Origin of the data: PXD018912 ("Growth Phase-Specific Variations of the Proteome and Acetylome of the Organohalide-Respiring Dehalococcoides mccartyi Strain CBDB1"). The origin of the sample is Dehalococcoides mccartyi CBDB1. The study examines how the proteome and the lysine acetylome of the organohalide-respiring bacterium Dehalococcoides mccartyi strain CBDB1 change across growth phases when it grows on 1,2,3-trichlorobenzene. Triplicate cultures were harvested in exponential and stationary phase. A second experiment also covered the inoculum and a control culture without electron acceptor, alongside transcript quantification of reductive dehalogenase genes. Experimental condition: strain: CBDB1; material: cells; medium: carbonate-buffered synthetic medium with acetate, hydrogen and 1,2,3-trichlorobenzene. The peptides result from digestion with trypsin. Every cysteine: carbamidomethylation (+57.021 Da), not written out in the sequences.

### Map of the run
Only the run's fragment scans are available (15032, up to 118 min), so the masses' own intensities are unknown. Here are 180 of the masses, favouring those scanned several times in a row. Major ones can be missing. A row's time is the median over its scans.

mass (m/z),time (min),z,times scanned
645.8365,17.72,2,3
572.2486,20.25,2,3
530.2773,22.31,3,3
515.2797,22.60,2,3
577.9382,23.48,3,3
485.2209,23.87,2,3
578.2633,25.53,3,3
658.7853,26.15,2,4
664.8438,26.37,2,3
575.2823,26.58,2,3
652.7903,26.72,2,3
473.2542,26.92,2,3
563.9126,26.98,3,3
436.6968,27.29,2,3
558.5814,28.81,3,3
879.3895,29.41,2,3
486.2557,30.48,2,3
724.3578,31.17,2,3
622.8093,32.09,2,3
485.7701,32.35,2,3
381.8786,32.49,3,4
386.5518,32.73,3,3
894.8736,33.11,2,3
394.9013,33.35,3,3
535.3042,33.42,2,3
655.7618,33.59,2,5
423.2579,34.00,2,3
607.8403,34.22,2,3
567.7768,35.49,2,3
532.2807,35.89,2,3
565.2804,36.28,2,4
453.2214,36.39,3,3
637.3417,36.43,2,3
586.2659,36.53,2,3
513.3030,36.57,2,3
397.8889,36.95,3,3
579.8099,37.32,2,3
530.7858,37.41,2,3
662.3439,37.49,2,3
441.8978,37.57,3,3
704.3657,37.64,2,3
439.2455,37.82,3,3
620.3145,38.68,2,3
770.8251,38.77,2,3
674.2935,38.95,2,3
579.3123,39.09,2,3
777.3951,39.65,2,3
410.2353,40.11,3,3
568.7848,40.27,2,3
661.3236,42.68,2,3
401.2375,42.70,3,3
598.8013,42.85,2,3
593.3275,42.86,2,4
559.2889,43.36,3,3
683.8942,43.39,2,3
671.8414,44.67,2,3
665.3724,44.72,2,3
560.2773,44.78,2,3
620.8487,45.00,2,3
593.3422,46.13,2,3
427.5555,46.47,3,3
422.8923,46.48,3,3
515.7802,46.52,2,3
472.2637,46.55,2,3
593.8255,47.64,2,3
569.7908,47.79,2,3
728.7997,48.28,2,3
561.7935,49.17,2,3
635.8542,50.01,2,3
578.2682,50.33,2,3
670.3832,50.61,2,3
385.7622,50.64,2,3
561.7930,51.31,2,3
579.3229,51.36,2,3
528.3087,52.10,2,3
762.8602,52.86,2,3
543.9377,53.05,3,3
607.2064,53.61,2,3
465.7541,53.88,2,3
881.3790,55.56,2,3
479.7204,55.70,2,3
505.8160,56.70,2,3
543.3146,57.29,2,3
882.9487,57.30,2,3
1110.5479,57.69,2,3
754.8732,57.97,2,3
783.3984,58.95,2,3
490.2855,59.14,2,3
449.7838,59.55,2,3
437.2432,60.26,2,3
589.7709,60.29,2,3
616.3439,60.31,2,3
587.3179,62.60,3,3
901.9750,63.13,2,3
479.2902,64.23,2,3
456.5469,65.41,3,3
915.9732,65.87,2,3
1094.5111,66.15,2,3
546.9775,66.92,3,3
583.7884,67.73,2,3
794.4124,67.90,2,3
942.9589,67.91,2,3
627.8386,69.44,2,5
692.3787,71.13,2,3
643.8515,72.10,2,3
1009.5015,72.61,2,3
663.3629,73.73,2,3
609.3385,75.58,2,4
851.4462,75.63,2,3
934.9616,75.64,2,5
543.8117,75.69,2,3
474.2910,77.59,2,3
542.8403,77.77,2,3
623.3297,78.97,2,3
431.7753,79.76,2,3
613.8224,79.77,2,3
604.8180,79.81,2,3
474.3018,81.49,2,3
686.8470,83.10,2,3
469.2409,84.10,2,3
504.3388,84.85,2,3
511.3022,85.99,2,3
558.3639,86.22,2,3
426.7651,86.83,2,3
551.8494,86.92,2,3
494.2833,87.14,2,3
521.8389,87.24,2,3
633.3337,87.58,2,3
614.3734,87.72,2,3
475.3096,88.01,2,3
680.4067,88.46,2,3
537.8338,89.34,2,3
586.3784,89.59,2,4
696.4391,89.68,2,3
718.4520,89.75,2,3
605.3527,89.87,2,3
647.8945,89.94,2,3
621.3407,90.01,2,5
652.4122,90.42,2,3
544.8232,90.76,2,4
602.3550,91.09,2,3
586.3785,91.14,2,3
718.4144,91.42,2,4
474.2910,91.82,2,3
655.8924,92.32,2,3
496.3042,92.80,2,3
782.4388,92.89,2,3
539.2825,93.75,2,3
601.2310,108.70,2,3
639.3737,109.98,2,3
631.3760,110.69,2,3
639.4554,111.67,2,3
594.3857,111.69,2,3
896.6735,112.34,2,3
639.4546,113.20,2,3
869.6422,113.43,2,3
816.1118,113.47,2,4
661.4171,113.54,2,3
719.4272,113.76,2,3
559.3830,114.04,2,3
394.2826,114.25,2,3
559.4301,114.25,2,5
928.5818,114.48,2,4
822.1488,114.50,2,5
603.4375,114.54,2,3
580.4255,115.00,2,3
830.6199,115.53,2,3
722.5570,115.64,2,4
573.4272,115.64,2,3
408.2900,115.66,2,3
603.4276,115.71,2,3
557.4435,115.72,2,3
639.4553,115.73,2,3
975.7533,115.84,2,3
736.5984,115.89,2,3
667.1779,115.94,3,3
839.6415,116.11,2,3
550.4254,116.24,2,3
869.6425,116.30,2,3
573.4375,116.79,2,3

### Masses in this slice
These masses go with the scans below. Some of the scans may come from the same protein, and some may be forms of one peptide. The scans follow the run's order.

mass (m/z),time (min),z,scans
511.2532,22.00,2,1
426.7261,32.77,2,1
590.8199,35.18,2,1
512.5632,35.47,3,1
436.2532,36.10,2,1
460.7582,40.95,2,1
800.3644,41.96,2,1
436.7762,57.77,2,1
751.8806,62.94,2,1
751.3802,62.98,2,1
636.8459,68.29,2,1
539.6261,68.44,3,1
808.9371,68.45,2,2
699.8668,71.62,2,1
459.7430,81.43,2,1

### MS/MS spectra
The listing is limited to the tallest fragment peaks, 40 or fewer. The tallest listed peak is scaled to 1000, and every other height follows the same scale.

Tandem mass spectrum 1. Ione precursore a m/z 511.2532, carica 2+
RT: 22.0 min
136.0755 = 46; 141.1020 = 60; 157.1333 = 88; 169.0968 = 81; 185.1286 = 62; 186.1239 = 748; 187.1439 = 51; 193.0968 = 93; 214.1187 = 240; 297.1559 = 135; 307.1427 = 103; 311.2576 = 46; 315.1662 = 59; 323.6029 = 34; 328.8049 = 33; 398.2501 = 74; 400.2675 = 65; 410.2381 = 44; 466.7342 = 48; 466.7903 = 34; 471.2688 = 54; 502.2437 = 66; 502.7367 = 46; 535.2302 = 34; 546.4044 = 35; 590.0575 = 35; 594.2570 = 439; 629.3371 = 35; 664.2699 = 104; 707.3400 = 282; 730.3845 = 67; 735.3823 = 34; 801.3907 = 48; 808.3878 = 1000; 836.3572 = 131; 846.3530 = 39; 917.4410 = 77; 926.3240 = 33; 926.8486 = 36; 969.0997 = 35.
Identified fragments: 307.1427 is y2 | 594.2570 is y5 | 707.3400 is y6 | 808.3878 is y7 | 214.1187 is b2 | 315.1662 is b3 | 297.1559 is b3-H2O | 410.2381 is b4-H2O | 186.1239 is a2 | 502.2437 is precursor-H2O++ | 502.7367 is precursor-NH3++
Likeliest peptide: NVTIGTECK (98%)
Source protein: Nucleotidyl transferase family protein (cbdbA1125, A0A916P571)

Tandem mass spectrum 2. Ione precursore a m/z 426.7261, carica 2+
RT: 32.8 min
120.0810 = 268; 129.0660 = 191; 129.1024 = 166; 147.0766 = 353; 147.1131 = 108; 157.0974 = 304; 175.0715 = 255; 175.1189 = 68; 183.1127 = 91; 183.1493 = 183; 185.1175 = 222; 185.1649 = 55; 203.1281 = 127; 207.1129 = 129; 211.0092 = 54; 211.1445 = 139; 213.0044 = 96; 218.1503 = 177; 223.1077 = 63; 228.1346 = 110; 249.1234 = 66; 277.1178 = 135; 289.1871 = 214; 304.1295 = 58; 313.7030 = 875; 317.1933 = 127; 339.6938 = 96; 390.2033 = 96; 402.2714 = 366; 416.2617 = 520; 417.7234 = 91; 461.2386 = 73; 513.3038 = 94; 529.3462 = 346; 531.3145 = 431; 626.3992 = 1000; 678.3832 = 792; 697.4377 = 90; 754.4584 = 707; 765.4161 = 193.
Identified fragments: 147.1131 is y1 | 218.1503 is y2 | 289.1871 is y3 | 402.2714 is y4 | 531.3145 is y5 | 678.3832 is y6 | 339.6938 is y6++ | 765.4161 is y7 | 175.0715 is b2 | 129.1024 is y1-H2O | 513.3038 is y5-H2O | 304.1295 is b3-H2O | 147.0766 is a2 | 417.7234 is precursor-H2O++ | 390.2033 is internal FEL | 461.2386 is internal FELA | 120.0810 is F immonium
Likeliest peptide: SSFELAAK (99%)
Source protein: Aspartate carbamoyltransferase catalytic subunit (pyrB, Q3ZY97)
Probably mixed in: VGAPLVAAR/2 at m/z 427.27, with 157.0974 is b2 | 175.1189 is y1 | 228.1346 is b3 | 317.1933 is y3 | 416.2617 is y4 | 529.3462 is y5 | 626.3992 is y6 | 697.4377 is y7 | 754.4584 is y8

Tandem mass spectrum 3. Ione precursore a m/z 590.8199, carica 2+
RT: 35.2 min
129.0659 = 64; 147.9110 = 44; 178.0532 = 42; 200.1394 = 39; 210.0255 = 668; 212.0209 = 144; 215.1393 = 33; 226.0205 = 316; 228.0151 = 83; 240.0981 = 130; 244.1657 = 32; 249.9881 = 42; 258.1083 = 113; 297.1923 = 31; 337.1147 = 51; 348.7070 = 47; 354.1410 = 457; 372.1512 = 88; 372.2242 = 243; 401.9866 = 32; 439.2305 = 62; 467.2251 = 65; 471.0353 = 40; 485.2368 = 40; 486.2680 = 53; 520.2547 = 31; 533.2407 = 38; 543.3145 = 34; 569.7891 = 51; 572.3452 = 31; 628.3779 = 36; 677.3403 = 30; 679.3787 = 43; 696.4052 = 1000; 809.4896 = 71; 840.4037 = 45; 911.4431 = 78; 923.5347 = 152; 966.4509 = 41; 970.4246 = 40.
Identified fragments: 372.2242 is y3 | 486.2680 is y4 | 696.4052 is y6 | 348.7070 is y6++ | 809.4896 is y7 | 923.5347 is y8 | 258.1083 is b2 | 372.1512 is b3 | 485.2368 is b4 | 679.3787 is y6-NH3 | 240.0981 is b2-H2O | 354.1410 is b3-H2O | 467.2251 is b4-H2O
Likeliest peptide: EQNLPLNPQK (99%)
Source protein: PSP1 C-terminal domain-containing protein (cbdbA510, A0A916KM02)

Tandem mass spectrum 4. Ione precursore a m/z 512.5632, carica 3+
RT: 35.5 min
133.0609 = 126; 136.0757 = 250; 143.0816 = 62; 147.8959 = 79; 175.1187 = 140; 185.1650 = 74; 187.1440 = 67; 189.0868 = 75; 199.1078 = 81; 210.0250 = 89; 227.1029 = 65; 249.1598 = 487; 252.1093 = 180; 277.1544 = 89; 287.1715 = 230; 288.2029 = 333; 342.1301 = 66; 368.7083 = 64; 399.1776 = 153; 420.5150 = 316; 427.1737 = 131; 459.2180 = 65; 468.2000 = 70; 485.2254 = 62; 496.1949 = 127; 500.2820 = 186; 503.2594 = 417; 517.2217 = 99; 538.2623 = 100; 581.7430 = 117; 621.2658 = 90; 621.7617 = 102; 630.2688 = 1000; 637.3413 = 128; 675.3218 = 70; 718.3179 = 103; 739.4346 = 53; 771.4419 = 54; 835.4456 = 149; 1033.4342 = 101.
Identified fragments: 175.1187 is y1 | 538.2623 is y4 | 675.3218 is y5 | 1033.4342 is y8 | 517.2217 is y8++ | 581.7430 is y9++ | 630.2688 is y10++ | 420.5150 is y10+++ | 277.1544 is b2 | 621.2658 is y10-H2O++ | 621.7617 is y10-NH3++ | 249.1598 is a2 | 199.1078 is internal PE-CO | 227.1029 is internal PE | 252.1093 is internal NH | 342.1301 is internal PED | 136.0757 is Y immonium
Likeliest peptide: YIPEDENHSFER (99%)
Source protein: Nucleotidyl transferase family protein (cbdbA1125, A0A916P571)

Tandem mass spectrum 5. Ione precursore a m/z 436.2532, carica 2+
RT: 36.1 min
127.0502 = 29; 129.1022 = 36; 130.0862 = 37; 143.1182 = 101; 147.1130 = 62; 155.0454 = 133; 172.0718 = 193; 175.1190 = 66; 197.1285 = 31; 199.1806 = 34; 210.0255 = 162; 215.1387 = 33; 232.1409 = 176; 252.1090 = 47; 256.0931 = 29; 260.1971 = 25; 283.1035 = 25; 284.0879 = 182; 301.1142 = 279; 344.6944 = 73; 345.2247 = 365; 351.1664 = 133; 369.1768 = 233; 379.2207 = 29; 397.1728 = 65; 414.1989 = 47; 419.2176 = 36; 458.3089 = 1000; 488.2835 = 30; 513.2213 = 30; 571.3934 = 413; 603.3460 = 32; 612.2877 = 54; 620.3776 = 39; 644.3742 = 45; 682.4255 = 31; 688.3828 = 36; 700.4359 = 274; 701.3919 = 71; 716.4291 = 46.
Identified fragments: 175.1190 is y1 | 232.1409 is y2 | 345.2247 is y3 | 458.3089 is y4 | 571.3934 is y5 | 700.4359 is y6 | 172.0718 is b2 | 301.1142 is b3 | 414.1989 is b4 | 682.4255 is y6-H2O | 155.0454 is b2-NH3 | 283.1035 is b3-H2O | 284.0879 is b3-NH3 | 397.1728 is b4-NH3
Likeliest peptide: GNEIIIGR (90%); alternatively GNELLIGR (5%)
The I/L forms fit the peaks equally well.
Source protein: Nucleotidyl transferase family protein (cbdbA1125, A0A916P571)

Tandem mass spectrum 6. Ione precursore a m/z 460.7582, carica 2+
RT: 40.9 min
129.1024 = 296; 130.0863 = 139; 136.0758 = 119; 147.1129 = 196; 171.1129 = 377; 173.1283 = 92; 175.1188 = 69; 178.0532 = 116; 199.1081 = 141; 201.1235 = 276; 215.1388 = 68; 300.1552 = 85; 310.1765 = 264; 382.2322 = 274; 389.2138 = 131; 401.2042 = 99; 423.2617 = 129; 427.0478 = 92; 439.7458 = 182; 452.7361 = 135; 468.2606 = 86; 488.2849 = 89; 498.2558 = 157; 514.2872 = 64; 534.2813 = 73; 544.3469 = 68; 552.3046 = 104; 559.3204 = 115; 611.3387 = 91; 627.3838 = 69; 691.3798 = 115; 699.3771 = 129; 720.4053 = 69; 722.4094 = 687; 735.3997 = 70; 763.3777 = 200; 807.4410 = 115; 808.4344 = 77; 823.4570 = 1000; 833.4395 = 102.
Identified fragments: 147.1129 is y1 | 310.1765 is y2 | 423.2617 is y3 | 552.3046 is y4 | 722.4094 is y6 | 823.4570 is y7 | 199.1081 is b2 | 498.2558 is b5 | 611.3387 is b6 | 129.1024 is y1-H2O | 130.0863 is y1-NH3 | 171.1129 is a2 | 300.1552 is internal GIE | 401.2042 is internal TGIE | 136.0758 is Y immonium
Likeliest peptide: PTGIEIYK (99%)
Source protein: Carbon monoxide dehydrogenase/acetyl-CoA synthase large subunit (acsC, A0A916KM56)

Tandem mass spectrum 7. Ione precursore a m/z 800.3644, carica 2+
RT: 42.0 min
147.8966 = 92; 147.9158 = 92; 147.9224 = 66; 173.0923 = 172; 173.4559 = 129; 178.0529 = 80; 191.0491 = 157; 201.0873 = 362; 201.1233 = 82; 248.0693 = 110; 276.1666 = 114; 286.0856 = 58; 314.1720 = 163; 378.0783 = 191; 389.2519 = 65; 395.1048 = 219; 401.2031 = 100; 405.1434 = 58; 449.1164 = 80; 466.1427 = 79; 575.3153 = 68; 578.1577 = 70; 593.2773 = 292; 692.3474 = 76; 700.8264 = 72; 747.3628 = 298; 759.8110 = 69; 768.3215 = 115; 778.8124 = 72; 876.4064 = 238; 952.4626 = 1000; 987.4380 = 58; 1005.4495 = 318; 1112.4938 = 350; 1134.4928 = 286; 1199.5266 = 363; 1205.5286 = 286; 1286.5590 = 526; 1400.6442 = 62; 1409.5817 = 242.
Identified fragments: 593.2773 is y5 | 692.3474 is y6 | 952.4626 is y8 | 1112.4938 is y9 | 1199.5266 is y10 | 1286.5590 is y11 | 201.0873 is b2 | 314.1720 is b3 | 401.2031 is b4 | 173.0923 is a2 | 201.1233 is internal LS | 248.0693 is internal SC
Likeliest peptide: AELSSCPYVSEETK (99%)
Source protein: Carbon monoxide dehydrogenase/acetyl-CoA synthase large subunit (acsC, A0A916KM56)

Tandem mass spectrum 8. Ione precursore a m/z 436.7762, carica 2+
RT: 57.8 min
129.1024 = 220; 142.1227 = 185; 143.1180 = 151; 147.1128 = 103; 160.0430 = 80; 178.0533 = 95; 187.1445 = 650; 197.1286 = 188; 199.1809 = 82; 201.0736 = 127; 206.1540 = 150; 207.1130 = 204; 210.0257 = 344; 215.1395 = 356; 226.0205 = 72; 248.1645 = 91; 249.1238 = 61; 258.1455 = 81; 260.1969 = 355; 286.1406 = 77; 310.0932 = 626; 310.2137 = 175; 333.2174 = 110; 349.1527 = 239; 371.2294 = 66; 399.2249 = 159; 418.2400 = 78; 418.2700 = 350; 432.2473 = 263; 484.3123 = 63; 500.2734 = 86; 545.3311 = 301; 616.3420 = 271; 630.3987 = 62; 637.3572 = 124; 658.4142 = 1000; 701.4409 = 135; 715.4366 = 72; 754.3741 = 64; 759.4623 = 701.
Identified fragments: 147.1128 is y1 | 260.1969 is y2 | 432.2473 is y4 | 545.3311 is y5 | 658.4142 is y6 | 759.4623 is y7 | 215.1395 is b2 | 129.1024 is y1-H2O | 371.2294 is y7-H2O++ | 197.1286 is b2-H2O | 310.2137 is b3-H2O | 187.1445 is a2 | 286.1406 is internal IGD | 399.2249 is internal LIGD
Likeliest peptide: ITLIGDIK (98%)
Source protein: Aspartate carbamoyltransferase catalytic subunit (pyrB, Q3ZY97)

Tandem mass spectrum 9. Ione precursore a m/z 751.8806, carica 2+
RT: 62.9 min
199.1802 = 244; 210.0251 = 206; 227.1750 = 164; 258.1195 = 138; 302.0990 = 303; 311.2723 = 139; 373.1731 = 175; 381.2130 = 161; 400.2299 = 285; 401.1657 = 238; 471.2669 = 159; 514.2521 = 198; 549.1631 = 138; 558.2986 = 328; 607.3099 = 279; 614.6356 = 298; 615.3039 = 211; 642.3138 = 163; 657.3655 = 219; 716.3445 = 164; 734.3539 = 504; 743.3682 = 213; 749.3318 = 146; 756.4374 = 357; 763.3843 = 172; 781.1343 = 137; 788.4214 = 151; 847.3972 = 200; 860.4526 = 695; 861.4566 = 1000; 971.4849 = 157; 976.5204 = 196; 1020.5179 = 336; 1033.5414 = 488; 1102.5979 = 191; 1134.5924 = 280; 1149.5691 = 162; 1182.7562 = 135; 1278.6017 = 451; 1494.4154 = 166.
Identified fragments: 381.2130 is y3 | 607.3099 is y5 | 860.4526 is y8 | 302.0990 is b3 | 401.1657 is b4 | 514.2521 is b5 | 642.3138 is b6 | 971.4849 is y9-NH3 | 373.1731 is a4 | 861.4566 is y8 isotope
Likeliest peptide: GEDVLQPGVPESFK with an M+1 precursor (70%); alternatively GEDVIQPGVPESFK with an M+1 precursor (30%)
The I/L forms fit the peaks equally well.
Source protein: DNA-directed RNA polymerase subunit beta (rpoB, Q3ZX01)

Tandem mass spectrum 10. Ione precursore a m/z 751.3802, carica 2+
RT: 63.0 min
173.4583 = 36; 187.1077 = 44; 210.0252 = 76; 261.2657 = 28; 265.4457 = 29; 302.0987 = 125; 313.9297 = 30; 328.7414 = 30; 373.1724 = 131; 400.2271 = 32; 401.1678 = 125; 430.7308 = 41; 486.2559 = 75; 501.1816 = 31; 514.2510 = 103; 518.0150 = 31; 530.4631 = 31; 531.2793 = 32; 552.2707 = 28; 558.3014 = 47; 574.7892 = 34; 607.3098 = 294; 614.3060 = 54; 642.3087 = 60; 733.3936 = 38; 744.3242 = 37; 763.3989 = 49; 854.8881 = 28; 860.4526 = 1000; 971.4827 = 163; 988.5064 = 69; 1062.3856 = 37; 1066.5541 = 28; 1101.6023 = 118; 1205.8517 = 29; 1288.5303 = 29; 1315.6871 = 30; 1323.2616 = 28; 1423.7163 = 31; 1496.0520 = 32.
Identified fragments: 607.3098 is y5 | 763.3989 is y7 | 860.4526 is y8 | 430.7308 is y8++ | 988.5064 is y9 | 1101.6023 is y10 | 1315.6871 is y12 | 302.0987 is b3 | 401.1678 is b4 | 514.2510 is b5 | 642.3087 is b6 | 971.4827 is y9-NH3 | 373.1724 is a4 | 486.2559 is a5
Likeliest peptide: GEDVLQPGVPESFK (50%); alternatively GEDVIQPGVPESFK (50%)
The I/L forms fit the peaks equally well.
Source protein: DNA-directed RNA polymerase subunit beta (rpoB, Q3ZX01)

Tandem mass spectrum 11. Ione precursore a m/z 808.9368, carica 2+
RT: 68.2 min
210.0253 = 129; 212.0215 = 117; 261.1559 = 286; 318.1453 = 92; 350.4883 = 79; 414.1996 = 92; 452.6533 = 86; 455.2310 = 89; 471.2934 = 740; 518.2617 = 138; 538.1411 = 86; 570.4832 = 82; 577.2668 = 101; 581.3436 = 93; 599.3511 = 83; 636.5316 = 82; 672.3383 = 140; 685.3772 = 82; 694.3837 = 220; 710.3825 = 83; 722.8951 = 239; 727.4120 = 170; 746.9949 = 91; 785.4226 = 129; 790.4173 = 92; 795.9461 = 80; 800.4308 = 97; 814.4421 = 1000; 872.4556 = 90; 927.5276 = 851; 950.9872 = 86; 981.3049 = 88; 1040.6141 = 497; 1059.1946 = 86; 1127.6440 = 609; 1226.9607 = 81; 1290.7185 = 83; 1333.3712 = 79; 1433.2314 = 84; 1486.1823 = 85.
Identified fragments: 261.1559 is y3 | 471.2934 is y5 | 599.3511 is y6 | 727.4120 is y7 | 814.4421 is y8 | 927.5276 is y9 | 1040.6141 is y10 | 1127.6440 is y11 | 1290.7185 is y12 | 694.3837 is y13++ | 722.8951 is y14++ | 577.2668 is b6 | 710.3825 is y7-NH3 | 685.3772 is y13-H2O++ | 672.3383 is b7-H2O | 785.4226 is b8-H2O | 872.4556 is b9-H2O | 800.4308 is precursor-NH3++ | 318.1453 is internal GPY
Likeliest peptide: ATGPYSLISQQPLGGK (99%)
Source protein: DNA-directed RNA polymerase subunit beta (rpoB, Q3ZX01)

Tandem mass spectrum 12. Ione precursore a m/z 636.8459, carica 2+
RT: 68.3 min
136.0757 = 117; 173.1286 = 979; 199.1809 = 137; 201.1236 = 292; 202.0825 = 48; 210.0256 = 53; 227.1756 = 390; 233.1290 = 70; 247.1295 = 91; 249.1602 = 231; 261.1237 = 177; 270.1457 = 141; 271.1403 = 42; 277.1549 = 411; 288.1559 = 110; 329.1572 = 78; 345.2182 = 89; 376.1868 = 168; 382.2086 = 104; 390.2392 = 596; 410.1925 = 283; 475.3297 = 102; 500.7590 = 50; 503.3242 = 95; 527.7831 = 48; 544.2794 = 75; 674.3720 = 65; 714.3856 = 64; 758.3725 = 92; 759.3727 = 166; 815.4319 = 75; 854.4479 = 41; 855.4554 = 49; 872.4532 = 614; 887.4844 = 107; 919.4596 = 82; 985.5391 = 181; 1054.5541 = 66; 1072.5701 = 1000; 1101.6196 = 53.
Identified fragments: 544.2794 is y4 | 714.3856 is y6 | 815.4319 is y7 | 872.4532 is y8 | 985.5391 is y9 | 1072.5701 is y10 | 201.1236 is b2 | 288.1559 is b3 | 277.1549 is y2-NH3 | 854.4479 is y8-H2O | 1054.5541 is y10-H2O | 527.7831 is y10-H2O++ | 270.1457 is b3-H2O | 173.1286 is a2 | 136.0757 is Y immonium
Likeliest peptide: TVSIGTGIYSFK (99%)
Source protein: Carbon monoxide dehydrogenase/acetyl-CoA synthase large subunit (acsC, A0A916KM56)

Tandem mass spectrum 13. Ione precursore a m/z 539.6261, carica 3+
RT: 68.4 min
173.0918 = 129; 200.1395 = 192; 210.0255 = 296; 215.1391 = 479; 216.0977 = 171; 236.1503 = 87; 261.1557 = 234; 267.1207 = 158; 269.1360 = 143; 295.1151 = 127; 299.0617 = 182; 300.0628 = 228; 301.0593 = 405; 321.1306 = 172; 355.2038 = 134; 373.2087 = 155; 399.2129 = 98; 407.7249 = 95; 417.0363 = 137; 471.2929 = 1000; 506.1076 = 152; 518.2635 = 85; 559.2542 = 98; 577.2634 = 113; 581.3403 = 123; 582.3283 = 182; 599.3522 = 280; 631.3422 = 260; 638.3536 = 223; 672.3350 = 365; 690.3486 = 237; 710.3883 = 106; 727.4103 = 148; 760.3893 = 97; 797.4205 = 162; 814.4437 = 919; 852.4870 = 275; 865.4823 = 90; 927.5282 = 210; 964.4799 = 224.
Same neutral mass as scan 11, at another charge and at about the same time. The peaks in common include scan 11's b6, y3, y5, y6, y7, y8 and y9.
Identified fragments: 261.1557 is y3 | 471.2929 is y5 | 236.1503 is y5++ | 599.3522 is y6 | 727.4103 is y7 | 814.4437 is y8 | 407.7249 is y8++ | 927.5282 is y9 | 173.0918 is b2 | 577.2634 is b6 | 690.3486 is b7 | 582.3283 is y6-NH3 | 710.3883 is y7-NH3 | 797.4205 is y8-NH3 | 399.2129 is y8-NH3++ | 559.2542 is b6-H2O | 672.3350 is b7-H2O | 216.0977 is internal SQ
Likeliest peptide: ATGPYSLISQQPLGGK (99%)
Source protein: DNA-directed RNA polymerase subunit beta (rpoB, Q3ZX01)

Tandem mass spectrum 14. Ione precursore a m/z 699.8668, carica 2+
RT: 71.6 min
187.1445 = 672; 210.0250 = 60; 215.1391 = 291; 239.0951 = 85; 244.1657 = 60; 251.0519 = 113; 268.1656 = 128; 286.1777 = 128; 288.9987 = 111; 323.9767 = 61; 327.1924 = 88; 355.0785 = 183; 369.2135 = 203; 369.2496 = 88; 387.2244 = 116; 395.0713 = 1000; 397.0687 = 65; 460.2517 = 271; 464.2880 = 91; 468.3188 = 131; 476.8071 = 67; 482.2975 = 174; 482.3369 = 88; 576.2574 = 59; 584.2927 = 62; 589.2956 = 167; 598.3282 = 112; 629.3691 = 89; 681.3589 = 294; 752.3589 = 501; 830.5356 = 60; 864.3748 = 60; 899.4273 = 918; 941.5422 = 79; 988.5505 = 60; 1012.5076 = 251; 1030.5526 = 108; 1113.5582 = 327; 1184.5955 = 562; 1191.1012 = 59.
Identified fragments: 460.2517 is y4 | 589.2956 is y5 | 752.3589 is y6 | 899.4273 is y7 | 1012.5076 is y8 | 1113.5582 is y9 | 1184.5955 is y10 | 215.1391 is b2 | 286.1777 is b3 | 387.2244 is b4 | 584.2927 is y10-NH3++ | 268.1656 is b3-H2O | 369.2135 is b4-H2O | 482.2975 is b5-H2O | 629.3691 is b6-H2O | 187.1445 is a2
Likeliest peptide: TIATLFYEPSTR (99%)
Source protein: Aspartate carbamoyltransferase catalytic subunit (pyrB, Q3ZY97)

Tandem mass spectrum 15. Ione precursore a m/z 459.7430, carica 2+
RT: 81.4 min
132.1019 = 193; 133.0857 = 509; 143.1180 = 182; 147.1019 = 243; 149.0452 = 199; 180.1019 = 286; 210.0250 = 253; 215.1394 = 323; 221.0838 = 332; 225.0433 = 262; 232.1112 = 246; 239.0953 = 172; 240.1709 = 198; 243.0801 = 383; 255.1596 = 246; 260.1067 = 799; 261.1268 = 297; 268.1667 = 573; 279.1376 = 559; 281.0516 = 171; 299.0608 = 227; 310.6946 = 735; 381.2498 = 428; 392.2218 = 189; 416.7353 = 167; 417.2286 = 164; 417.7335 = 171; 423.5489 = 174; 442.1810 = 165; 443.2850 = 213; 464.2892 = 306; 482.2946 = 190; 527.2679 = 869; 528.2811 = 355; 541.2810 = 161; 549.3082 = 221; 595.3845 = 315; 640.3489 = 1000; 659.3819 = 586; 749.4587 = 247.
Identified fragments: 132.1019 is y1 | 279.1376 is y2 | 392.2218 is y3 | 659.3819 is y6 | 260.1067 is b2 | 527.2679 is b5 | 640.3489 is b6 | 215.1394 is y2-CH4SO | 261.1268 is y2-H2O | 595.3845 is y6-CH4SO | 232.1112 is a2 | 268.1667 is internal PGI | 381.2498 is internal PGIL
Likeliest peptide: VCPGILM(ox)I (99%)
Source protein: Nucleotidyl transferase family protein (cbdbA1125, A0A916P571)

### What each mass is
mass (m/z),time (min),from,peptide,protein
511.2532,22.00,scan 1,NVTIGTECK,Nucleotidyl transferase family protein (A0A916P571)
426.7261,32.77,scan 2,SSFELAAK,pyrB
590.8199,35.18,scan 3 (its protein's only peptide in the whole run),EQNLPLNPQK,cbdbA510 (rests on one peptide)
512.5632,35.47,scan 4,YIPEDENHSFER,Nucleotidyl transferase family protein (A0A916P571)
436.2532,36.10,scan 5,GNEIIIGR,Nucleotidyl transferase family protein (A0A916P571)
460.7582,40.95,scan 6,PTGIEIYK,acsC
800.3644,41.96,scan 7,AELSSCPYVSEETK,acsC
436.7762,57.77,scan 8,ITLIGDIK,pyrB
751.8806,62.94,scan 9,GEDVLQPGVPESFK with an M+1 precursor (I or L uncertain),rpoB
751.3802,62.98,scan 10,GEDVLQPGVPESFK (I or L uncertain),rpoB
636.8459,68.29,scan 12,TVSIGTGIYSFK,acsC
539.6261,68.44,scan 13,ATGPYSLISQQPLGGK,rpoB
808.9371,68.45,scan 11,ATGPYSLISQQPLGGK,rpoB
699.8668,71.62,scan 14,TIATLFYEPSTR,pyrB
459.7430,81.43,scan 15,VCPGILM(ox)I,Nucleotidyl transferase family protein (A0A916P571)

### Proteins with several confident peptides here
- Scans 1, 4, 5 and 15: 4 peptides of Nucleotidyl transferase family protein (cbdbA1125, A0A916P571). These scans cover residues 182-193, 244-251, 305-313 and 354-361 of its 361 residues.
- Scans 2, 8 and 14: 3 peptides of Aspartate carbamoyltransferase catalytic subunit (pyrB, Q3ZY97). These scans cover residues 65-76, 79-86 and 177-184 of its 331 residues.
- Scans 6, 7 and 12: 3 peptides of Carbon monoxide dehydrogenase/acetyl-CoA synthase large subunit (acsC, A0A916KM56). These scans cover residues 3-10, 37-50 and 63-74 of its 448 residues.
- Scans 9, 10, 11 and 13: 2 peptides of DNA-directed RNA polymerase subunit beta (rpoB, Q3ZX01). These scans cover residues 1106-1121 and 1170-1183 of its 1273 residues.